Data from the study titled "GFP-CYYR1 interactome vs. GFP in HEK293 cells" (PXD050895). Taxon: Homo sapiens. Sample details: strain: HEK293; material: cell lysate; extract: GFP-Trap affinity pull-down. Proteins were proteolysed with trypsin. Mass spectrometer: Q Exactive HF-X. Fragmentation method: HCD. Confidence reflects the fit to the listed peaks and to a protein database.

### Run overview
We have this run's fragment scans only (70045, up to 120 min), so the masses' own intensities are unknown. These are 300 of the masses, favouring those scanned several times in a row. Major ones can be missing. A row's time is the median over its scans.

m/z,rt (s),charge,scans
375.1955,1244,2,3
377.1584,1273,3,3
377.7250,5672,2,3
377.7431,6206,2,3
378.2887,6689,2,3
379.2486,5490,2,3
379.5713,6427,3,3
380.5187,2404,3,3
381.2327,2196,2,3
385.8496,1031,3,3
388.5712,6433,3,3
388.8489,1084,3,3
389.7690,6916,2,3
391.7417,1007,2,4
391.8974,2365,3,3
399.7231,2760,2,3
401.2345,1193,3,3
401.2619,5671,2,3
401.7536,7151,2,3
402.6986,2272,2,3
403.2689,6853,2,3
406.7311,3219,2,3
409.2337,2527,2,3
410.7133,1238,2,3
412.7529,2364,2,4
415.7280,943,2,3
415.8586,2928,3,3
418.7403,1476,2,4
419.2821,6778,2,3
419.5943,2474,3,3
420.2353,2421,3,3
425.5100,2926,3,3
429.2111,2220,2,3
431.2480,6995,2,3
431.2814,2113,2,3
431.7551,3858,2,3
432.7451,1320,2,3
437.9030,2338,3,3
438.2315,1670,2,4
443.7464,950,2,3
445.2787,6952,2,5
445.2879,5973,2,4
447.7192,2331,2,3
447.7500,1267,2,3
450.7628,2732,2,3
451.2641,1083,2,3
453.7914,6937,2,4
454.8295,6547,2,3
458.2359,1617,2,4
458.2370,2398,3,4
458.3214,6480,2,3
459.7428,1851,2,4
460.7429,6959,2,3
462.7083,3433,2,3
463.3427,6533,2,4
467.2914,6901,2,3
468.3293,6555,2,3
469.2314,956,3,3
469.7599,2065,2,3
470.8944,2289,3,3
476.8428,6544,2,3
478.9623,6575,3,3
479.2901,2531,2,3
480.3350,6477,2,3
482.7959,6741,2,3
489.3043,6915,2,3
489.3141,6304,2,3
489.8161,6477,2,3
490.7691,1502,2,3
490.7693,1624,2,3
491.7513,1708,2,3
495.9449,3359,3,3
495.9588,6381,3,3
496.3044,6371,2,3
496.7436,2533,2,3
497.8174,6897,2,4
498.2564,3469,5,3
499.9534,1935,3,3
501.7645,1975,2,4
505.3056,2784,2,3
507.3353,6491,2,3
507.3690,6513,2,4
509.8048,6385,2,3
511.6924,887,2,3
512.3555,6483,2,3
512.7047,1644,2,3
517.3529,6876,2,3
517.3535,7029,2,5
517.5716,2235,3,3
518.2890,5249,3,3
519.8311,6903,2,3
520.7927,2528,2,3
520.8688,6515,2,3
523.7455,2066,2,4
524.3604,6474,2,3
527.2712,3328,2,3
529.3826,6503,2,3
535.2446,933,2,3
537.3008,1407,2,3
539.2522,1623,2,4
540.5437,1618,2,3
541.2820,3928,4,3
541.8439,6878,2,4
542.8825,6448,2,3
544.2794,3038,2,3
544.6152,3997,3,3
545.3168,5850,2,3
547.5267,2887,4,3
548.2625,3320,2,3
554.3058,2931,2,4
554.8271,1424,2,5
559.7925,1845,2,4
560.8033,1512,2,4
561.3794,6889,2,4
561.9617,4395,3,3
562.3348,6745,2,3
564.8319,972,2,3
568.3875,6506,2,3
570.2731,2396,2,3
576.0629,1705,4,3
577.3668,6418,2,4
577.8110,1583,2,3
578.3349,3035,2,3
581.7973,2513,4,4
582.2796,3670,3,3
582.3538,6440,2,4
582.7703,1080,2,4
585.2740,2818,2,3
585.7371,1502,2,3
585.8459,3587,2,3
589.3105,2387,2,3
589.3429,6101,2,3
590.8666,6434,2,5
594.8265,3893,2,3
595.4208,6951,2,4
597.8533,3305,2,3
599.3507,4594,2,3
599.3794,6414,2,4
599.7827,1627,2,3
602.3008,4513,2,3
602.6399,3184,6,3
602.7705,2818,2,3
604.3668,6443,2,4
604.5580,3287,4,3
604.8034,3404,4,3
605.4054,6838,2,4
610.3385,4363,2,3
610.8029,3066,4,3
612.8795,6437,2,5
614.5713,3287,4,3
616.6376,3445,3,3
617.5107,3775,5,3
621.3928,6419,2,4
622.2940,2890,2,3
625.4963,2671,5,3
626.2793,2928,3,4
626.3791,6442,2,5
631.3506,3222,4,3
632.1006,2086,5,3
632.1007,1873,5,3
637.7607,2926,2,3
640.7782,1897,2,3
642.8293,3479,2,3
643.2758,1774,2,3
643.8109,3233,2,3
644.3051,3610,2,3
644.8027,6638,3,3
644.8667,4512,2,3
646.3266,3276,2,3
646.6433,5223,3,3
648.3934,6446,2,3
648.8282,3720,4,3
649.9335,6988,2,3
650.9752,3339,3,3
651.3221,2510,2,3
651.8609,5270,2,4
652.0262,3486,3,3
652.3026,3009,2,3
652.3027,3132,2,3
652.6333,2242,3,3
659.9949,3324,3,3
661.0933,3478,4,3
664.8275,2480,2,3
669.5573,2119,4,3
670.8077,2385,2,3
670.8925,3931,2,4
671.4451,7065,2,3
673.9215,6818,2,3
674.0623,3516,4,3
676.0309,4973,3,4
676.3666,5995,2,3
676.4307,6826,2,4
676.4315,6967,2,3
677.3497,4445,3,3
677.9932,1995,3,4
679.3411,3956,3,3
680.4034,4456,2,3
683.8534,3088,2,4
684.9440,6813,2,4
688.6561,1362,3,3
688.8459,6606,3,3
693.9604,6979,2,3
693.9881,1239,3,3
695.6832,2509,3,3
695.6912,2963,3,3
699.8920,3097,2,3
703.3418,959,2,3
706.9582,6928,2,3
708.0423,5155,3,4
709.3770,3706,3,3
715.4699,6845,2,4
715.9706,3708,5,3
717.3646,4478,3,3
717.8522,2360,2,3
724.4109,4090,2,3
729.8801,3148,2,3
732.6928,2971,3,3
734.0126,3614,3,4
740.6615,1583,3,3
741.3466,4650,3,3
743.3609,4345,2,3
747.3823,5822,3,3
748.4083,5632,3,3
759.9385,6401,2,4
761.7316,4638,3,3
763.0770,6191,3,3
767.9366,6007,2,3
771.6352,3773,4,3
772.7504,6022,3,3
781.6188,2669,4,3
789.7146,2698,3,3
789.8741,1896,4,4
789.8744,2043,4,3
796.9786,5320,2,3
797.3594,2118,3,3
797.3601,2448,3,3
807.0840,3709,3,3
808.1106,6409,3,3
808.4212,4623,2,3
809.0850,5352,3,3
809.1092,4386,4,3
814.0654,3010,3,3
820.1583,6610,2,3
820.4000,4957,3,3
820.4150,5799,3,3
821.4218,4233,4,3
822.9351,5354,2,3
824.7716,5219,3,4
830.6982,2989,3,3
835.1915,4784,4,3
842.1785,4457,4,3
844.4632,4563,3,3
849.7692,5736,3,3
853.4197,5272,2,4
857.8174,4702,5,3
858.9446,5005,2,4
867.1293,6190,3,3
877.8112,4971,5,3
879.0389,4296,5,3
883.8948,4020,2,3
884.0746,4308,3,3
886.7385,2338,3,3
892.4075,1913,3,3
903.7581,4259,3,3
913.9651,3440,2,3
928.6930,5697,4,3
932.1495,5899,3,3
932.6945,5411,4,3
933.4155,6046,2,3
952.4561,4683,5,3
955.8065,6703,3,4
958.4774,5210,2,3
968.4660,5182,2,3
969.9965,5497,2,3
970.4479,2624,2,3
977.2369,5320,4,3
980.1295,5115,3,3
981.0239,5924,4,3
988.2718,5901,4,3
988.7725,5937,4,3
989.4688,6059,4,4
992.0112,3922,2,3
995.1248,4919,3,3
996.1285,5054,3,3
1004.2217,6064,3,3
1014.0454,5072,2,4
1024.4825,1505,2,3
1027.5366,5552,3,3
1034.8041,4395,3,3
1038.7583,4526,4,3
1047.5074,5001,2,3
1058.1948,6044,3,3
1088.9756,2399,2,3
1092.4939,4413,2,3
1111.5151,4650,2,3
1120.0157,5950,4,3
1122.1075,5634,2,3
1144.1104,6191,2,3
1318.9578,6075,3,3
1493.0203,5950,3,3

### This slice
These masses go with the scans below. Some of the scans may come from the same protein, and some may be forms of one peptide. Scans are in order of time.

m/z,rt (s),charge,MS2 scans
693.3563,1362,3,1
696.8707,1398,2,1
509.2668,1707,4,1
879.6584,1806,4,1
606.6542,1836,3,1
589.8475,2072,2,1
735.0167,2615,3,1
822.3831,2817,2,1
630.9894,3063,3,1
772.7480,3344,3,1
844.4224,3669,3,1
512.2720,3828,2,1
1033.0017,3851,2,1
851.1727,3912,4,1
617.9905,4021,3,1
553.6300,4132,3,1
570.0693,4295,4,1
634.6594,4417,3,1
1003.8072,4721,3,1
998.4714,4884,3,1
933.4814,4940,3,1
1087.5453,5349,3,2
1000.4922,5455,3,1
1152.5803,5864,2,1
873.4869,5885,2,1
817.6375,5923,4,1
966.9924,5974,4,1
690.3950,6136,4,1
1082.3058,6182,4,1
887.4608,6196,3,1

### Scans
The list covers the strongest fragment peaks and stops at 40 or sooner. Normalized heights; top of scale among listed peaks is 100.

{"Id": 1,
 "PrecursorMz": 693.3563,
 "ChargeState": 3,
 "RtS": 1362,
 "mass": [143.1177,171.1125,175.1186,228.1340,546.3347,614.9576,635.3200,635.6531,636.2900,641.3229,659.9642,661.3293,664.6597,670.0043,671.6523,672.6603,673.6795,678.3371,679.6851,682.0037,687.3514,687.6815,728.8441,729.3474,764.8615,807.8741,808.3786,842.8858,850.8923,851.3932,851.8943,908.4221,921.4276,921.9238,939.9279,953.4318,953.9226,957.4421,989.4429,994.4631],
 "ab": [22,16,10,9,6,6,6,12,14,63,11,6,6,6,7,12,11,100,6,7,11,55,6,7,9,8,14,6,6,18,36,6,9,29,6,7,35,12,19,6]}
Best match: NGQVELNEFLQLM[Oxidation]SAIQK
Estimated probability: 60%
Fragment matches: y5 at 546.3347, b6 at 641.3229, parent-18(3+) at 687.3514, parent-17(3+) at 687.6815

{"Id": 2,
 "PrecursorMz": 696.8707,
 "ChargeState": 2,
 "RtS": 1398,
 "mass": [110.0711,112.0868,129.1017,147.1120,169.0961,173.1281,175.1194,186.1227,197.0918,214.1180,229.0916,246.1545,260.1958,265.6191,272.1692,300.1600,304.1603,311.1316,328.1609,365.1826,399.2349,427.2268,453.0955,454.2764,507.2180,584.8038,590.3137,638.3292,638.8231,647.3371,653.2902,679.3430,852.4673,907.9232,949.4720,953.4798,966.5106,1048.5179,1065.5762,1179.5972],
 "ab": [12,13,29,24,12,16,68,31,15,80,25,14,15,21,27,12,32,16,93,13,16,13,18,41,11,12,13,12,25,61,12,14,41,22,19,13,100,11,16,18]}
Best match: VNNVNGNQVGHLK
Estimated probability: 99%
Fragment matches: H immonium at 110.0711, y1-18 at 129.1017, y1 at 147.1120, a2 at 186.1227, b2-17 at 197.0918, b2 at 214.1180, int(NN) at 229.0916, y2 at 260.1958, b3-17 at 311.1316, b3 at 328.1609, a4 at 399.2349, b4 at 427.2268, y4 at 454.2764, y11(2+) at 590.3137, y12-17(2+) at 638.8231, y12(2+) at 647.3371, y8 at 852.4673, y9 at 966.5106, y10 at 1065.5762

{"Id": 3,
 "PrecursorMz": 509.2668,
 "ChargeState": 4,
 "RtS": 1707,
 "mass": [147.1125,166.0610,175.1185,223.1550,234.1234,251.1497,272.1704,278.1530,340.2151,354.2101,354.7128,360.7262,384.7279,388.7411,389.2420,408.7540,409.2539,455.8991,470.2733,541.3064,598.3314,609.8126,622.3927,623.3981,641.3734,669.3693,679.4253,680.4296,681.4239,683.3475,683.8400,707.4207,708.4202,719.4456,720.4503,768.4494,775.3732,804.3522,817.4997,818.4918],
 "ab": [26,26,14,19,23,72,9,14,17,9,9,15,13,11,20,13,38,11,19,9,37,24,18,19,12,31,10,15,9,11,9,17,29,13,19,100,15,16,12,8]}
Best match: RELAAGAFGTKKPNADEMK
Estimated probability: 90%
Fragment matches: y1 at 147.1125, y2 at 278.1530, y12(3+) at 455.8991, b4 at 470.2733, b5 at 541.3064, b6 at 598.3314, y11(2+) at 609.8126, a7 at 641.3734, b7 at 669.3693, y12(2+) at 683.3475, y7 at 804.3522

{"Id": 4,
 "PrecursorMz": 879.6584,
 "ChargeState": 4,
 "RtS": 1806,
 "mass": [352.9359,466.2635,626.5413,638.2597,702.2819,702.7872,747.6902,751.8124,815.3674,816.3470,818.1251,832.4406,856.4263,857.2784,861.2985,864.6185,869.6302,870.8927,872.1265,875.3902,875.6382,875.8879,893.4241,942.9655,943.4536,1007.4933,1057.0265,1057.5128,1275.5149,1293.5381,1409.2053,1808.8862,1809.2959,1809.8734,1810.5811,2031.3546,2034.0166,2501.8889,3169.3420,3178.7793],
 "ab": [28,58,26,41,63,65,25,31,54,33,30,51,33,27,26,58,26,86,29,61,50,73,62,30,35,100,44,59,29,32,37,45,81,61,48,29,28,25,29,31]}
Best match: no peptide assigned

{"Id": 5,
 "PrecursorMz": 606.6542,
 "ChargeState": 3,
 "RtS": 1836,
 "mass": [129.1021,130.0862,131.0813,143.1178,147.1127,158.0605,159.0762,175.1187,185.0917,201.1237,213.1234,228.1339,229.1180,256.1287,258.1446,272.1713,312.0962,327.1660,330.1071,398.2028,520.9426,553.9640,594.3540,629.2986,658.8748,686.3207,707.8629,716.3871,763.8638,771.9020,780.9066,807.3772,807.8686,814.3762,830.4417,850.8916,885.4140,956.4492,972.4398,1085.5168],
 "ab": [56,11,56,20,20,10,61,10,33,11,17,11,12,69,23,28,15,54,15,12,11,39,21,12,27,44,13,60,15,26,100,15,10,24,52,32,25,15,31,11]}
Best match: SAVEDEGLKGK[Trimethyl]ISEADK
Estimated probability: 20%
Alternatives: SAVEDEGLK[Trimethyl]GKISEADK - 20%
Fragment matches (top candidate): y1-18 at 129.1021, y1-17 at 130.0862, a2 at 131.0813, y1 at 147.1127, b2 at 159.0762, int(IS) at 201.1237, int(VE) at 229.1180, b3 at 258.1446, y14(3+) at 520.9426, y15(3+) at 553.9640, y11(2+) at 594.3540, y12(2+) at 658.8748, y13(2+) at 716.3871, y14-18(2+) at 771.9020, y14(2+) at 780.9066, y15(2+) at 830.4417

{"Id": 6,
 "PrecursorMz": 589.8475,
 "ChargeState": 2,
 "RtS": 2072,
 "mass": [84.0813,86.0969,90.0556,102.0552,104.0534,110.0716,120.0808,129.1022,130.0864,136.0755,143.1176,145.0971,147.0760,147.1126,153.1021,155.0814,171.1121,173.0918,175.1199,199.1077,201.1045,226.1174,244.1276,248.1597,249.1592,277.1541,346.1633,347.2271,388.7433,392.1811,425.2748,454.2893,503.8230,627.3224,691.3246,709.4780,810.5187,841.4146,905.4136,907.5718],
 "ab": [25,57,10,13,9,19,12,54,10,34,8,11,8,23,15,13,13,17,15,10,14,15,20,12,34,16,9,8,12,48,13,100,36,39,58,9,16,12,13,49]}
Best match: GDVPTKRPPVL
Estimated probability: 99%
Fragment matches: K-17 immonium at 84.0813, L/I immonium at 86.0969, a3 at 244.1276, y4 at 425.2748, y8(2+) at 454.2893, y9(2+) at 503.8230, y6 at 709.4780, y7 at 810.5187, y8 at 907.5718

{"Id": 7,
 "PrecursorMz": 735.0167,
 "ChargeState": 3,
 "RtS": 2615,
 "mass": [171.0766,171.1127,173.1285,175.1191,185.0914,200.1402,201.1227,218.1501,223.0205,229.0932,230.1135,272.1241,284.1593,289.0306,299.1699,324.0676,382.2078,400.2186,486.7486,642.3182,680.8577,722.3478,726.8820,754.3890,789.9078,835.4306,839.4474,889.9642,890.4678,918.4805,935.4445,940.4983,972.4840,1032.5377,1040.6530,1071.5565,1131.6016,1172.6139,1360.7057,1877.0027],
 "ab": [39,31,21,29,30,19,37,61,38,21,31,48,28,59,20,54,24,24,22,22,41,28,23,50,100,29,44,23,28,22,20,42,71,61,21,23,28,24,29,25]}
Best match: TC[Cysteinyl]TTVAFTQVNSEDKGALAK
Estimated probability: 90%
Fragment matches: int(VA) at 171.1127, y2-18 at 200.1402, y2-17 at 201.1227, y2 at 218.1501, int(TQ) at 230.1135, b2 at 324.0676, y13(2+) at 680.8577, y14(2+) at 754.3890, y15(2+) at 789.9078, y16(2+) at 839.4474, y17(2+) at 889.9642, y17(2+)+i at 890.4678, y9 at 918.4805, y18(2+) at 940.4983, y10 at 1032.5377, y11 at 1131.6016, y13 at 1360.7057

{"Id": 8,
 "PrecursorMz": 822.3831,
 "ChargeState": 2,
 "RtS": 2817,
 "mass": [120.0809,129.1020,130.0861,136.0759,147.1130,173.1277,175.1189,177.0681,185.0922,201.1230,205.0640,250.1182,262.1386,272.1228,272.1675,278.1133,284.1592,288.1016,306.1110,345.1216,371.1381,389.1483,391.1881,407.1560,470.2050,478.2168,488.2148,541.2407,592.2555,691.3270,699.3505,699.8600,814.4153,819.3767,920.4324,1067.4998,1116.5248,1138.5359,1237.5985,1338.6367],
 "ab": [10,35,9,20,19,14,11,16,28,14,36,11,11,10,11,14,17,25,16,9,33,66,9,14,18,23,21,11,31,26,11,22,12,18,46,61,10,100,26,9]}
Best match: TCTTVAFTQVNSEDK
Estimated probability: 99%
Fragment matches: F immonium at 120.0809, y1-18 at 129.1020, y1-17 at 130.0861, y1 at 147.1130, int(TV-28) at 173.1277, a2 at 177.0681, int(TV) at 201.1230, b2 at 205.0640, y2 at 262.1386, a3 at 278.1133, b3-18 at 288.1016, b3 at 306.1110, b4-18 at 389.1483, y3 at 391.1881, b4 at 407.1560, y4 at 478.2168, b5-18 at 488.2148, y5 at 592.2555, y6 at 691.3270, y7 at 819.3767, y8 at 920.4324, y9 at 1067.4998, y10 at 1138.5359, y11 at 1237.5985, y12 at 1338.6367

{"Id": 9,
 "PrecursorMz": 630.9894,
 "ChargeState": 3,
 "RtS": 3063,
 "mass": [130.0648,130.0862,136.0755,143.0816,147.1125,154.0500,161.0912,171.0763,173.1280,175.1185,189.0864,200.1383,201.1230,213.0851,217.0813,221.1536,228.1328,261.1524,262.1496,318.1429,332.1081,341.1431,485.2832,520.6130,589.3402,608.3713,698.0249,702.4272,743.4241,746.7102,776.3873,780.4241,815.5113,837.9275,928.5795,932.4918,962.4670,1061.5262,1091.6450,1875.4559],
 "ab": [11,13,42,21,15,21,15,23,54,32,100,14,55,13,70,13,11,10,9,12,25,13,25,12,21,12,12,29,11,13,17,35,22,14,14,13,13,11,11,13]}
Best match: SEDPDQQYLILNTARK
Estimated probability: 99%
Fragment matches: y1-17 at 130.0862, Y immonium at 136.0755, y1 at 147.1125, a2 at 189.0864, int(LN-28) at 200.1383, int(DP) at 213.0851, b2 at 217.0813, int(LN) at 228.1328, b3 at 332.1081, int(PDQ) at 341.1431, y5 at 589.3402, y6 at 702.4272, y13(2+) at 780.4241, y7 at 815.5113, y14(2+) at 837.9275, y8 at 928.5795, y9 at 1091.6450

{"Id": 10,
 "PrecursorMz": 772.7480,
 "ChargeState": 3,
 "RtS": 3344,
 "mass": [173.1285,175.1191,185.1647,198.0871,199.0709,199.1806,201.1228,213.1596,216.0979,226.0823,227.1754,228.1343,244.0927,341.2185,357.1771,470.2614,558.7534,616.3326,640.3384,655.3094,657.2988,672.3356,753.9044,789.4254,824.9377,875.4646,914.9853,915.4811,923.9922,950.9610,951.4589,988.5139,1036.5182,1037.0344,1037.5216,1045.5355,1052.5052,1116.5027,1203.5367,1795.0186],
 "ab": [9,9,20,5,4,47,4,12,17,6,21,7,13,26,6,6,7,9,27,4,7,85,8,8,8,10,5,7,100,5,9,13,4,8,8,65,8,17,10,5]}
Best match: IINEPTAAAIAYGLDRTGKGER
Estimated probability: 90%
Fragment matches: y1 at 175.1191, a2 at 199.1806, int(NE-28) at 216.0979, int(NE-18) at 226.0823, b2 at 227.1754, int(IN) at 228.1343, int(NE) at 244.0927, b3 at 341.2185, int(INE) at 357.1771, b4 at 470.2614, y14(2+) at 753.9044, y15(2+) at 789.4254, y16(2+) at 824.9377, y17(2+) at 875.4646, y18-18(2+) at 914.9853, y18-17(2+) at 915.4811, y18(2+) at 923.9922, y19(2+) at 988.5139, y20(2+) at 1045.5355

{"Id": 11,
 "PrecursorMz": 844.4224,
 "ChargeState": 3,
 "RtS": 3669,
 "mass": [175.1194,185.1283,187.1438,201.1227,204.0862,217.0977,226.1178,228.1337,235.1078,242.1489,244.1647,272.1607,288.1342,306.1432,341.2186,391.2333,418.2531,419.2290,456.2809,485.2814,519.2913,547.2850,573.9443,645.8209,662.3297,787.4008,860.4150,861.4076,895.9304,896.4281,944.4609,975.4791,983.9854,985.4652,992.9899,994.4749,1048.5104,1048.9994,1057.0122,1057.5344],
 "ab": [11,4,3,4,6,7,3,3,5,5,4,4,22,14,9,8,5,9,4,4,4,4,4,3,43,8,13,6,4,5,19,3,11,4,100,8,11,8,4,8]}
Best match: FSALQPPAPSGSTPSTPVEFDSRR
Estimated probability: 90%
Fragment matches: y1 at 175.1194, int(AL) at 185.1283, b2-18 at 217.0977, int(QP) at 226.1178, b2 at 235.1078, int(LQ) at 242.1489, int(SAL) at 272.1607, b3-18 at 288.1342, b3 at 306.1432, a4 at 391.2333, y3 at 418.2531, b4 at 419.2290, a5 at 519.2913, b5 at 547.2850, y11(2+) at 645.8209, y5-18 at 662.3297, y16(2+) at 860.4150, y17(2+) at 895.9304, y17(2+)+i at 896.4281, y18(2+) at 944.4609, y19-18(2+) at 983.9854, y19(2+) at 992.9899, y20-17(2+) at 1048.5104, y20(2+) at 1057.0122

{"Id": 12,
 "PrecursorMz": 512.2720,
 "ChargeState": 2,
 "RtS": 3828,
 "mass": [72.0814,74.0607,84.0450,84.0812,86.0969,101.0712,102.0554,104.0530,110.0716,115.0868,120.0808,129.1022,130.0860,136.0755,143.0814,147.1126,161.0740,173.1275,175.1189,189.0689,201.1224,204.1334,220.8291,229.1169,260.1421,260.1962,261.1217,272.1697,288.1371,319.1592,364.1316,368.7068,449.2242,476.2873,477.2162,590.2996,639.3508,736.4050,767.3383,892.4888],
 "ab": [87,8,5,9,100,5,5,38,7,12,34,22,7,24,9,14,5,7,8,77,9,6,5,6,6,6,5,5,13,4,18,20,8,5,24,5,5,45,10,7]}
Best match: MGVPYCIIK
Estimated probability: 99%
Fragment matches: V immonium at 72.0814, K-17 immonium at 84.0812, L/I immonium at 86.0969, M immonium at 104.0530, y1-18 at 129.1022, y1-17 at 130.0860, Y immonium at 136.0755, y1 at 147.1126, a2 at 161.0740, b2 at 189.0689, a3 at 260.1421, y2 at 260.1962, int(PY) at 261.1217, b3 at 288.1371, int(PYC) at 364.1316, y6(2+) at 368.7068, y4 at 476.2873, int(PYCI) at 477.2162, int(PYCII) at 590.2996, y5 at 639.3508, y6 at 736.4050, y8 at 892.4888

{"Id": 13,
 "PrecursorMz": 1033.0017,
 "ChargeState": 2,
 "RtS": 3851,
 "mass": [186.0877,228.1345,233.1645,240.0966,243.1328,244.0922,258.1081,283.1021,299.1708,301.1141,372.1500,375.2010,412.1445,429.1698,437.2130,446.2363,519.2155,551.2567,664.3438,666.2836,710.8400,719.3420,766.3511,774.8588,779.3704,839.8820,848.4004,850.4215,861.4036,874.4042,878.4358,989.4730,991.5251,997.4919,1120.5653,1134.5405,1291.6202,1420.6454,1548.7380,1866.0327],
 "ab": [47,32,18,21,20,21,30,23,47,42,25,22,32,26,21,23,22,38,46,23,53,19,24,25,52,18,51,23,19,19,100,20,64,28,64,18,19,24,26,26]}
Best match: unknown

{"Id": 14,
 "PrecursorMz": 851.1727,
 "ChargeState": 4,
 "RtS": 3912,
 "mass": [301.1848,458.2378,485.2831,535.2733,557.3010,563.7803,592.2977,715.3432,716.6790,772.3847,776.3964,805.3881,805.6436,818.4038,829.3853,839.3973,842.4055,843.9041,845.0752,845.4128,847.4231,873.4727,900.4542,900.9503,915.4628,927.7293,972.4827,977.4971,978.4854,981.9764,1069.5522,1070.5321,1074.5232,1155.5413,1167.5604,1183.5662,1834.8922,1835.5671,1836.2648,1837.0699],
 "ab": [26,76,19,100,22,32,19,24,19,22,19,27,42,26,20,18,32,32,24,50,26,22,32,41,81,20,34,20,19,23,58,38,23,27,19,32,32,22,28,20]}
Best match: RKELEQVC[Cysteinyl]NPIISGLYQGAGGPGPGGFGAQGPK
Estimated probability: 35%
Fragment matches: y3 at 301.1848, y10(2+) at 458.2378, y12(2+) at 535.2733, y6 at 557.3010, y13(2+) at 563.7803, y14(2+) at 592.2977, b11(2+) at 715.3432, b18(3+) at 716.6790, y9 at 818.4038, b14(2+) at 843.9041, b15(2+) at 900.4542, b15(2+)+i at 900.9503, y10 at 915.4628, y11 at 972.4827, y22-17(2+) at 978.4854, b16(2+) at 981.9764, y12 at 1069.5522, b18(2+) at 1074.5232, y14 at 1183.5662

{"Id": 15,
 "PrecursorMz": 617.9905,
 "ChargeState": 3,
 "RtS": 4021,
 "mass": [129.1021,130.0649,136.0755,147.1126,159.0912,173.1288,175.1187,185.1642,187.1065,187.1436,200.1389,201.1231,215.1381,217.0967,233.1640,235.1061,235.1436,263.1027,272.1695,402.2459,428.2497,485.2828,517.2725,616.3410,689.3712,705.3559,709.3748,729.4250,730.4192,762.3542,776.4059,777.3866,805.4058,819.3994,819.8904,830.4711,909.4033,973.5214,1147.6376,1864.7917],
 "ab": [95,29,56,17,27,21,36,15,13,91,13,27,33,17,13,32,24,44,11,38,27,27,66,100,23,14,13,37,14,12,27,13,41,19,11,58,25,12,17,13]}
Best match: FDADQKGFITIVDVQR
Estimated probability: 99%
Fragment matches: y1 at 175.1187, a2 at 235.1061, b2 at 263.1027, y3 at 402.2459, y4 at 517.2725, y5 at 616.3410, y6 at 729.4250, y7 at 830.4711, b8 at 909.4033, y10 at 1147.6376

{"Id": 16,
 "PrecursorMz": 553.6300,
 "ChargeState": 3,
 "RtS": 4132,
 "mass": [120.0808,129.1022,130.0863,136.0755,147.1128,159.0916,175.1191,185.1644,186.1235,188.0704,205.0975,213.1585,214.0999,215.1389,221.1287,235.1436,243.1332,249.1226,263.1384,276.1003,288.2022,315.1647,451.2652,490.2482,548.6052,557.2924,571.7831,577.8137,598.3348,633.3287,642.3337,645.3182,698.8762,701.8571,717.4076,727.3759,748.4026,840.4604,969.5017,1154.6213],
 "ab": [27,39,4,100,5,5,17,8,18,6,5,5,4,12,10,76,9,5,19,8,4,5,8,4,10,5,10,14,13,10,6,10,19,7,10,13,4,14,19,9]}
Best match: YVLEGKELEFYLR
Estimated probability: 99%
Fragment matches: F immonium at 120.0808, Y immonium at 136.0755, y1 at 175.1191, int(VL-28) at 185.1644, int(GK) at 186.1235, int(VL) at 213.1585, int(LE-28) at 215.1389, a2 at 235.1436, int(LE) at 243.1332, b2 at 263.1384, y2 at 288.2022, int(EGK) at 315.1647, y3 at 451.2652, y9(2+) at 577.8137, y4 at 598.3348, y10-18(2+) at 633.3287, y10(2+) at 642.3337, y11(2+) at 698.8762, y5 at 727.3759, y12(2+) at 748.4026, y6 at 840.4604, y7 at 969.5017, y9 at 1154.6213

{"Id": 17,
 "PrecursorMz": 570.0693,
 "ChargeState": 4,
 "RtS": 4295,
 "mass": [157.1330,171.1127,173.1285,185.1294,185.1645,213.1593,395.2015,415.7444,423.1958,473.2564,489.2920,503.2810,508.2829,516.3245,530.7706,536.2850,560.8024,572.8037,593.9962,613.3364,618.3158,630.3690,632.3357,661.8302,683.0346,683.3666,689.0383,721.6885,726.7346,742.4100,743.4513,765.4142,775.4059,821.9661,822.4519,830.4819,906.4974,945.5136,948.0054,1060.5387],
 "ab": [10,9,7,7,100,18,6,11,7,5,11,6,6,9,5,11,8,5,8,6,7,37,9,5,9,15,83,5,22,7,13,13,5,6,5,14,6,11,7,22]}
Best match: no peptide assigned

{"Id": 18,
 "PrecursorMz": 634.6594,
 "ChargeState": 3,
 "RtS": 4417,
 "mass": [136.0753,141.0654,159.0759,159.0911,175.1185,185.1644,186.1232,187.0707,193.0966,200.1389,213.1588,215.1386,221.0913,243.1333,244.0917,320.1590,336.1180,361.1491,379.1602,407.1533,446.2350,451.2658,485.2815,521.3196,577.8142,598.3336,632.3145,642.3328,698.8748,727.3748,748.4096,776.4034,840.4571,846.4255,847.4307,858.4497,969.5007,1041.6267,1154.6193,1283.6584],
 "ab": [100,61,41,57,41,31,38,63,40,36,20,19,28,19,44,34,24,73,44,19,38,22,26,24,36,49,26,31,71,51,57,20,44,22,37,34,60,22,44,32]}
Compared with scan 16, the neutral mass is about 243.09 Da heavier. Recurring here: that scan's y5, y6, y7, y9, y9(2+), y10(2+), y11(2+) and y12(2+).
Best match: ADGYVLEGKELEFYLR
Estimated probability: 99%
Fragment matches: Y immonium at 136.0753, a2 at 159.0759, y1 at 175.1185, int(VL-28) at 185.1644, int(GK) at 186.1232, b2 at 187.0707, int(GY-28) at 193.0966, int(VL) at 213.1588, int(LE-28) at 215.1386, int(GY) at 221.0913, int(LE) at 243.1333, b3 at 244.0917, int(GYV) at 320.1590, int(DGY) at 336.1180, a4 at 379.1602, b4 at 407.1533, y3 at 451.2658, y9(2+) at 577.8142, y4 at 598.3336, y10(2+) at 642.3328, y11(2+) at 698.8748, y5 at 727.3748, y12(2+) at 748.4096, y6 at 840.4571, y14(2+) at 858.4497, y7 at 969.5007, y9 at 1154.6193, y10 at 1283.6584

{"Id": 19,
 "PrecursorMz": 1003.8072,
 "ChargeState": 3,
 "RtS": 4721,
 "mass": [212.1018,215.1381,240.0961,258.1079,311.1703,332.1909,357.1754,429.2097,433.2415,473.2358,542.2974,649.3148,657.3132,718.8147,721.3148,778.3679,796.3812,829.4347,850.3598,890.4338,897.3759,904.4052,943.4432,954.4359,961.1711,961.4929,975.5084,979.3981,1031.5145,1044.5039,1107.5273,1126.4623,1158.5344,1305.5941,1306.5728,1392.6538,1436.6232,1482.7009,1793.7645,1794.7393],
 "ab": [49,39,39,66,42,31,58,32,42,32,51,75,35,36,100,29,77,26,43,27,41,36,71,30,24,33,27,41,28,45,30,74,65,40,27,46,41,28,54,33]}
Best match: STSVPAPYISVTPDASPNVFEEPESNM[Oxidation]K
Estimated probability: 60%
Fragment matches: b3-18 at 258.1079, int(PNV) at 311.1703, b4-18 at 357.1754, int(PAPY) at 429.2097, int(PAPYI) at 542.2974, y6-64 at 657.3132, y12(2+) at 718.8147, y6 at 721.3148, y7 at 850.3598, y8 at 979.3981, y9 at 1126.4623, y12 at 1436.6232

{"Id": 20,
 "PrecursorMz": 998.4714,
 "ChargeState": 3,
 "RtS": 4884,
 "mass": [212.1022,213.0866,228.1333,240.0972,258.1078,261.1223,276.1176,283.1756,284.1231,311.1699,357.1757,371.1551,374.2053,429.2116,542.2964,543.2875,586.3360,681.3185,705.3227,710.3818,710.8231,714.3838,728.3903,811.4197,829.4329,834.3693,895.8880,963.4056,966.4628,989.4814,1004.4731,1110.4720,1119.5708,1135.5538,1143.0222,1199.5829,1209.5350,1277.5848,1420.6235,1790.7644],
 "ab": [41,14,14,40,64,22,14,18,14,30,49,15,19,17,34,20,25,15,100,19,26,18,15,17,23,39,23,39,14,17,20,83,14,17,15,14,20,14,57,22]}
Best match: STSVPAPYISVTPDASPNVFEEPESNMK
Estimated probability: 90%
Fragment matches: int(PN) at 212.1022, int(PD) at 213.0866, b3-18 at 258.1078, y2-17 at 261.1223, b3 at 276.1176, int(PDA) at 284.1231, int(PNV) at 311.1699, b4-18 at 357.1757, int(PDAS) at 371.1551, int(PYI) at 374.2053, int(PAPY) at 429.2116, int(PAPYI) at 542.2964, b6 at 543.2875, y6 at 705.3227, y12(2+) at 710.8231, y7 at 834.3693, y16(2+) at 895.8880, y8 at 963.4056, y9 at 1110.4720, y10 at 1209.5350, y12 at 1420.6235, y16 at 1790.7644

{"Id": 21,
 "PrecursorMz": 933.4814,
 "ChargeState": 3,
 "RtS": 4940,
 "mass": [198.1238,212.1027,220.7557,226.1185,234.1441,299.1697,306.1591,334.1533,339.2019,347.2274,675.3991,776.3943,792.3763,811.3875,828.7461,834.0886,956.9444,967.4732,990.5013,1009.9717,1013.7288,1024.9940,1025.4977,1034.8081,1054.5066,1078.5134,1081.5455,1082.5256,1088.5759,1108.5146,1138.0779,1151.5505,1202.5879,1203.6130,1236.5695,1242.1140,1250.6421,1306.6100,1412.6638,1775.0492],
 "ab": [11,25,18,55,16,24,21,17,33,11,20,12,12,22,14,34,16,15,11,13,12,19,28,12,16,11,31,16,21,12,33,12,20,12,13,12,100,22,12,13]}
Best match: GQIPQILYYRSEFDGDLQSQLLSK
Estimated probability: 90%
Fragment matches: y2 at 234.1441, b3 at 299.1697, int(QIP) at 339.2019, y3 at 347.2274, y6 at 675.3991, y21(3+) at 834.0886, y17(2+) at 1024.9940, y17(2+)+i at 1025.4977, y18(2+) at 1081.5455, y19(2+) at 1138.0779, y11 at 1203.6130, y21-17(2+) at 1242.1140, y21(2+) at 1250.6421

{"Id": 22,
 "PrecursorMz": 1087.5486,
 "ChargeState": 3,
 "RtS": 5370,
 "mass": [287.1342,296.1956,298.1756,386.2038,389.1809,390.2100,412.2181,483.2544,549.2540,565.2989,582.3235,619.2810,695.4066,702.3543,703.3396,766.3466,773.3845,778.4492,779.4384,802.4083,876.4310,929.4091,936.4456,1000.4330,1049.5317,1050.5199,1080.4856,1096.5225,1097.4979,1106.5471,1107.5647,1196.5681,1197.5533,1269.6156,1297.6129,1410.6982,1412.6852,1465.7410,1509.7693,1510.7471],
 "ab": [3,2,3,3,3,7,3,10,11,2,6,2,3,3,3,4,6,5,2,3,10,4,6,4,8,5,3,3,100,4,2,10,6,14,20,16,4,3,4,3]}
Best match: MKEIAEAYLGYPVTNAVITVPAYFNDSQR
Estimated probability: 99%
Fragment matches: int(TNA) at 287.1342, int(PVT) at 298.1756, int(VTNA) at 386.2038, b3 at 389.1809, y3 at 390.2100, int(PVTN) at 412.2181, int(PVTNA) at 483.2544, y9(2+) at 549.2540, int(PVTNAV) at 582.3235, y5 at 619.2810, b6 at 702.3543, y6 at 766.3466, b7 at 773.3845, b16(2+) at 876.4310, y7 at 929.4091, b8 at 936.4456, b9 at 1049.5317, y9-17 at 1080.4856, y9 at 1097.4979, b10 at 1106.5471, y10 at 1196.5681, b11 at 1269.6156, y11 at 1297.6129, y12 at 1410.6982, b13 at 1465.7410, y13 at 1509.7693

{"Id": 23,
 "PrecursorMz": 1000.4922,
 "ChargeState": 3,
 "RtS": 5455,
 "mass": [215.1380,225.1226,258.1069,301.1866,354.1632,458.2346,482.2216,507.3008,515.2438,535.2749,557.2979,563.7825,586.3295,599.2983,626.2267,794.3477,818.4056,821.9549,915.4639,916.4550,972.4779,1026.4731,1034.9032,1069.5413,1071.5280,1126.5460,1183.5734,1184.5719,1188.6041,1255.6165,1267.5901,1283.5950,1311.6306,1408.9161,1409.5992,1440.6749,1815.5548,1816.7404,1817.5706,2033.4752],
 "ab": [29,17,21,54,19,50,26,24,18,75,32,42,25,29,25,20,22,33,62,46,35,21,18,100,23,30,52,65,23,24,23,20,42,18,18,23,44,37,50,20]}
Best match: ELEQVCNPIISGLYQ[Deamidated]GAGGPGPGGFGAQGPK
Estimated probability: 60%
Alternatives: ELEQVCNPIISGLYQGAGGPGPGGFGAQGPK selected as M+1 - 25%
Fragment matches (top candidate): a2 at 215.1380, b2-18 at 225.1226, int(EQ) at 258.1069, y3 at 301.1866, b3-18 at 354.1632, y10(2+) at 458.2346, b4-18 at 482.2216, y12(2+) at 535.2749, y6 at 557.2979, y13(2+) at 563.7825, b5 at 599.2983, y9 at 818.4056, y10 at 915.4639, y11 at 972.4779, b9 at 1026.4731, y12 at 1069.5413, y13 at 1126.5460, y14 at 1183.5734, y14+i at 1184.5719, a12 at 1255.6165, b12 at 1283.5950, y16 at 1311.6306, y17 at 1440.6749

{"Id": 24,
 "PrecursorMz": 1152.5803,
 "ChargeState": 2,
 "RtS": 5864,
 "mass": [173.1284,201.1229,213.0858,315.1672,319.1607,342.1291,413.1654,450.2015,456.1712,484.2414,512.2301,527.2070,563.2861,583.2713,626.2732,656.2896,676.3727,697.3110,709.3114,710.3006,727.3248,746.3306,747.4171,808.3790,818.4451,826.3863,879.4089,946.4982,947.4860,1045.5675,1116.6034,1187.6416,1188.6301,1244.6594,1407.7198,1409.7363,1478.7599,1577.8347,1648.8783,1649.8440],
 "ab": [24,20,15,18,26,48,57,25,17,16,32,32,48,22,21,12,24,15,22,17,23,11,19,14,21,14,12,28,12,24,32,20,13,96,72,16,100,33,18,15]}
Best match: SINPDEAVAYGAAVQAAILMGDK
Estimated probability: 99%
Fragment matches: a2 at 173.1284, b2 at 201.1229, int(PD) at 213.0858, b3 at 315.1672, y3 at 319.1607, int(PDE) at 342.1291, int(PDEA) at 413.1654, y4 at 450.2015, int(NPDE) at 456.1712, y5 at 563.2861, int(PDEAVA) at 583.2713, b6 at 656.2896, y6 at 676.3727, b7-18 at 709.3114, b7-17 at 710.3006, b7 at 727.3248, y7 at 747.4171, b8-18 at 808.3790, y8 at 818.4451, b8 at 826.3863, b9-18 at 879.4089, y9 at 946.4982, y10 at 1045.5675, y11 at 1116.6034, y12 at 1187.6416, y13 at 1244.6594, y14 at 1407.7198, y15 at 1478.7599, y16 at 1577.8347, y17 at 1648.8783

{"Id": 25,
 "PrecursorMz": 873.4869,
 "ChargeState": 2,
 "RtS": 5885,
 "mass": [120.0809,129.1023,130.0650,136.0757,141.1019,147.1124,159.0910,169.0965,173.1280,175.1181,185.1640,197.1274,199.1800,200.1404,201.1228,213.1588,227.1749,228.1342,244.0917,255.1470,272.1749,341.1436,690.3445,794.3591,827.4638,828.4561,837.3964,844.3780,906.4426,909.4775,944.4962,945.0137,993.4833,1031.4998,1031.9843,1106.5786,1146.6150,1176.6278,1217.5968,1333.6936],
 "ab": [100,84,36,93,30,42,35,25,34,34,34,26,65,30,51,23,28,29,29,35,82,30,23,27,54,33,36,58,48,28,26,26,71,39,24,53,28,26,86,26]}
Best match: LVSLNLLSPTVLSMCR
Estimated probability: 90%
Fragment matches: y1 at 175.1181, a2 at 185.1640, b2 at 213.1588, y6-18 at 690.3445, y8 at 906.4426, y9 at 993.4833, y12 at 1333.6936

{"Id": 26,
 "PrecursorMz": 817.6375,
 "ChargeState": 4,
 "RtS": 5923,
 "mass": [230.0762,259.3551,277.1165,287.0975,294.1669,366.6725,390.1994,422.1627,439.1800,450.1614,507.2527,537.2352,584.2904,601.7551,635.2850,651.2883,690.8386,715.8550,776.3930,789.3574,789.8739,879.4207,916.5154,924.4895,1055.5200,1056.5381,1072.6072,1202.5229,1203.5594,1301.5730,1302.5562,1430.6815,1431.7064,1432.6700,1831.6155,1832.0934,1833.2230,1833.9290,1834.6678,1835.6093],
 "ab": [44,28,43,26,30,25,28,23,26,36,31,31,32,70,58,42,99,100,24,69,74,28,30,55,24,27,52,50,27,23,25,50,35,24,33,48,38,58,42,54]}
Best match: RHPDEPPEDEVFELFPMFMGGLLSAHNR
Estimated probability: 90%
Fragment matches: b2 at 294.1669, b6(2+) at 366.6725, int(FEL) at 390.1994, int(PDEP) at 439.1800, b9(2+) at 537.2352, y5 at 584.2904, b10(2+) at 601.7551, b5 at 635.2850, b11(2+) at 651.2883, y13(2+) at 715.8550, b13(2+) at 789.3574, y9 at 924.4895, b10 at 1202.5229, b11 at 1301.5730, y13 at 1430.6815

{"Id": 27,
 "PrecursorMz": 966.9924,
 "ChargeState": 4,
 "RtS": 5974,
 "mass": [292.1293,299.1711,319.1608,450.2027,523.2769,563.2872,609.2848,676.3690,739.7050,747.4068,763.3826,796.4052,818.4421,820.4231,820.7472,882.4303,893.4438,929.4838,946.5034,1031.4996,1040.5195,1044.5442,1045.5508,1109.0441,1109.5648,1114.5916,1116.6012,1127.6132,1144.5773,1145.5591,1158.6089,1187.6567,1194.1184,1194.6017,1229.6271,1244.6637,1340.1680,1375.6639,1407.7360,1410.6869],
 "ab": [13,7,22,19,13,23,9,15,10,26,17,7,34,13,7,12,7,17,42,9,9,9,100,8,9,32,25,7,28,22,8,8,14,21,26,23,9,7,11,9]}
Against scan 24, this peptide measures about 1560.79 Da heavier. Recurring here: scan 24's y7, y8, y9, y10, y11, y12, y13 and y14.
Best match: LLQDFFNGRDLNKSINPDEAVAYGAAVQAAILMGDK
Estimated probability: 90%
Fragment matches: int(AYG) at 292.1293, int(AVQ) at 299.1711, y3 at 319.1608, y4 at 450.2027, y5 at 563.2872, y6 at 676.3690, b19(3+) at 739.7050, y7 at 747.4068, b20(3+) at 763.3826, b21(3+) at 796.4052, y8 at 818.4421, b24(3+) at 893.4438, y9-17 at 929.4838, y9 at 946.5034, b18(2+) at 1044.5442, y10 at 1045.5508, b19(2+) at 1109.0441, y11 at 1116.6012, b20(2+) at 1144.5773, y12 at 1187.6567, b21(2+) at 1194.1184, b22(2+) at 1229.6271, y13 at 1244.6637, y14 at 1407.7360, b26(2+) at 1410.6869

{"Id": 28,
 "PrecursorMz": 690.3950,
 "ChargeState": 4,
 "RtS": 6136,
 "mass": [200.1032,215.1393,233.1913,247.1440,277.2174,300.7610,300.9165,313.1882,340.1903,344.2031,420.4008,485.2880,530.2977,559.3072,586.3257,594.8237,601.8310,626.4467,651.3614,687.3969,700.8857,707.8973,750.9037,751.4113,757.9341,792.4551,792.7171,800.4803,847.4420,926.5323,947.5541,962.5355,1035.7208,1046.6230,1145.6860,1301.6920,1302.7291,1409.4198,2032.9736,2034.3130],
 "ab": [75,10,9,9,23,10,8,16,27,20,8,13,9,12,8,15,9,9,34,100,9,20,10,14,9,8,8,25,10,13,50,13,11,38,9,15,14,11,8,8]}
Best match: AQLVVIAHDVDPIELVVFLPALCRK
Estimated probability: 90%
Fragment matches: b2 at 200.1032, int(VF) at 247.1440, b3 at 313.1882, y6(2+) at 344.2031, y6 at 687.3969, b14(2+) at 750.9037, b14(2+)+i at 751.4113, y7 at 800.4803, y8 at 947.5541, y9 at 1046.6230, y10 at 1145.6860

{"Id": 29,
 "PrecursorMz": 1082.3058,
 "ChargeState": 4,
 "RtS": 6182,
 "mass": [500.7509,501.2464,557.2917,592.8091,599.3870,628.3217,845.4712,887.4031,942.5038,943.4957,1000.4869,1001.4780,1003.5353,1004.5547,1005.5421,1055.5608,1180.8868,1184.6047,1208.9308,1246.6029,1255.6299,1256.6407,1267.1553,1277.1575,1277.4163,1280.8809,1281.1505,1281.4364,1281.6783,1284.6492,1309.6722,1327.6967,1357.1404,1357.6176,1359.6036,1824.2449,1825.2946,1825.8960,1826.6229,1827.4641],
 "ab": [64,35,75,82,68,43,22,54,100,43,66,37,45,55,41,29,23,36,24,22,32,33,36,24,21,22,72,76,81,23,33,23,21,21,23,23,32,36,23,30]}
Best match: SENLENTVIIPDIKLHSNPSAFNIYCNVRHCVLEWQK selected as M+2
Estimated probability: 30%
Fragment matches: b8 at 887.4031, b17-18(2+) at 943.4957, b9 at 1000.4869

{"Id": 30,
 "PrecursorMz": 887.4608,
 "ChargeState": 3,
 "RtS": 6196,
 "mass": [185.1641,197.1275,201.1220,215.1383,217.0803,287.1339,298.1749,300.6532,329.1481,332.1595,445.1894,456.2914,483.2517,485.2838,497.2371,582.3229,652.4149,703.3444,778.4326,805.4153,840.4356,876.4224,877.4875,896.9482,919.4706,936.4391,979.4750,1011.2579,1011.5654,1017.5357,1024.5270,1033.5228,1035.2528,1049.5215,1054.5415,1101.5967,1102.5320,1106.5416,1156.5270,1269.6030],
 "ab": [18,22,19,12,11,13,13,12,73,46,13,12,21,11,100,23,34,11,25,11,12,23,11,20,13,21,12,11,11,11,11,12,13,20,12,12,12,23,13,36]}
Compared with scan 22, the neutral mass is about 600.26 Da lighter. Recurring here: scan 22's b8, b9, b10, b11 and b16(2+). Shifted by that mass: scan 22's y7 to 329.1481 (y2 here), y9 to 497.2371 (y4 here).
Best match: MKEIAEAYLGYPVTNAVITVPAYF
Estimated probability: 90%
Fragment matches: int(TNA) at 287.1339, int(PVT) at 298.1749, y2 at 329.1481, int(PAY) at 332.1595, int(PVTNA) at 483.2517, y4 at 497.2371, b16(2+) at 876.4224, b8 at 936.4391, b9 at 1049.5215, b10 at 1106.5416, b11 at 1269.6030

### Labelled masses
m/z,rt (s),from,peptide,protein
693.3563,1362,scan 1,NGQVELNEFLQLM[Oxidation]SAIQK (uncertain),"GPD2, if the peptide is right"
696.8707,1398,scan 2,VNNVNGNQVGHLK,HLTF
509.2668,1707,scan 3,RELAAGAFGTKKPNADEMK,HLTF
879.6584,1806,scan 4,unknown,-
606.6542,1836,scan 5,SAVEDEGLKGK[Trimethyl]ISEADK (only a guess),"HSPA1A, if the peptide is right"
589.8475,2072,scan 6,GDVPTKRPPVL,RPL7A
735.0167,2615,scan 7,TC[Cysteinyl]TTVAFTQVNSEDKGALAK,RPL7A
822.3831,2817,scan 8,TCTTVAFTQVNSEDK,RPL7A
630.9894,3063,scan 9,SEDPDQQYLILNTARK,VPS35
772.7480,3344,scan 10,IINEPTAAAIAYGLDRTGKGER,HSPA1A
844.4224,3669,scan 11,FSALQPPAPSGSTPSTPVEFDSRR,EIF4G3
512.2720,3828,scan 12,MGVPYCIIK,RPL7A
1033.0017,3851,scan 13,unknown,-
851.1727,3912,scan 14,RKELEQVC[Cysteinyl]NPIISGLYQGAGGPGPGGFGAQGPK (only a guess),"HSPA1A, if the peptide is right"
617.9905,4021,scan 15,FDADQKGFITIVDVQR,GPD2
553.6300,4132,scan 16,YVLEGKELEFYLR,RPS8
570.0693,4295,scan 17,unknown,-
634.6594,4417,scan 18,ADGYVLEGKELEFYLR,RPS8
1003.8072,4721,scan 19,STSVPAPYISVTPDASPNVFEEPESNM[Oxidation]K (uncertain),"MYCBP2, if the peptide is right"
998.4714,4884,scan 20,STSVPAPYISVTPDASPNVFEEPESNMK,MYCBP2
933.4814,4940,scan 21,GQIPQILYYRSEFDGDLQSQLLSK,MYCBP2
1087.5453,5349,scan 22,MKEIAEAYLGYPVTNAVITVPAYFNDSQR,HSPA1A
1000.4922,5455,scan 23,ELEQVCNPIISGLYQ[Deamidated]GAGGPGPGGFGAQGPK (uncertain),HSPA1A
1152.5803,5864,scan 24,SINPDEAVAYGAAVQAAILMGDK,HSPA1A (or a close relative)
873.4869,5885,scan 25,LVSLNLLSPTVLSMCR,ALKBH4
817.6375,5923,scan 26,RHPDEPPEDEVFELFPMFMGGLLSAHNR,NLRX1
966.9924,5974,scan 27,LLQDFFNGRDLNKSINPDEAVAYGAAVQAAILMGDK,HSPA1A
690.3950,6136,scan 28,AQLVVIAHDVDPIELVVFLPALCRK,RPL7A
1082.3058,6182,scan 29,SENLENTVIIPDIKLHSNPSAFNIYCNVRHCVLEWQK selected as M+2 (only a guess),"MYCBP2, if the peptide is right"
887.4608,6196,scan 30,MKEIAEAYLGYPVTNAVITVPAYF,HSPA1A

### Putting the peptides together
- Scans 2 and 3: 2 peptides of Helicase-like transcription factor (HLTF, Q14527). These scans cover residues 100-112 and 978-996 of its 1009 residues.
- Scans 6, 7, 8, 12 and 28: 5 peptides of Large ribosomal subunit protein eL8 (RPL7A, P62424). These scans cover residues 126-136, 152-185 and 198-217 of its 266 residues.
- Scans 10, 22, 23, 24, 27 and 30: 6 peptides of Heat shock 70 kDa protein 1A (HSPA1A, P0DMV8). These scans cover residues 127-155, 172-193, 349-384 and 598-628 of its 641 residues. 1 of the peptides could also come from a close relative. Scans 5 and 14 may belong here too.
- Scans 16 and 18: 2 peptides of Small ribosomal subunit protein eS8 (RPS8, P62241). These scans cover residues 185-200 of its 208 residues.
- Scans 20 and 21: 2 peptides of E3 ubiquitin-protein ligase MYCBP2 (MYCBP2, O75592). These scans cover residues 1875-1898 and 3424-3451 of its 4678 residues. Scans 19 and 29 may belong here too.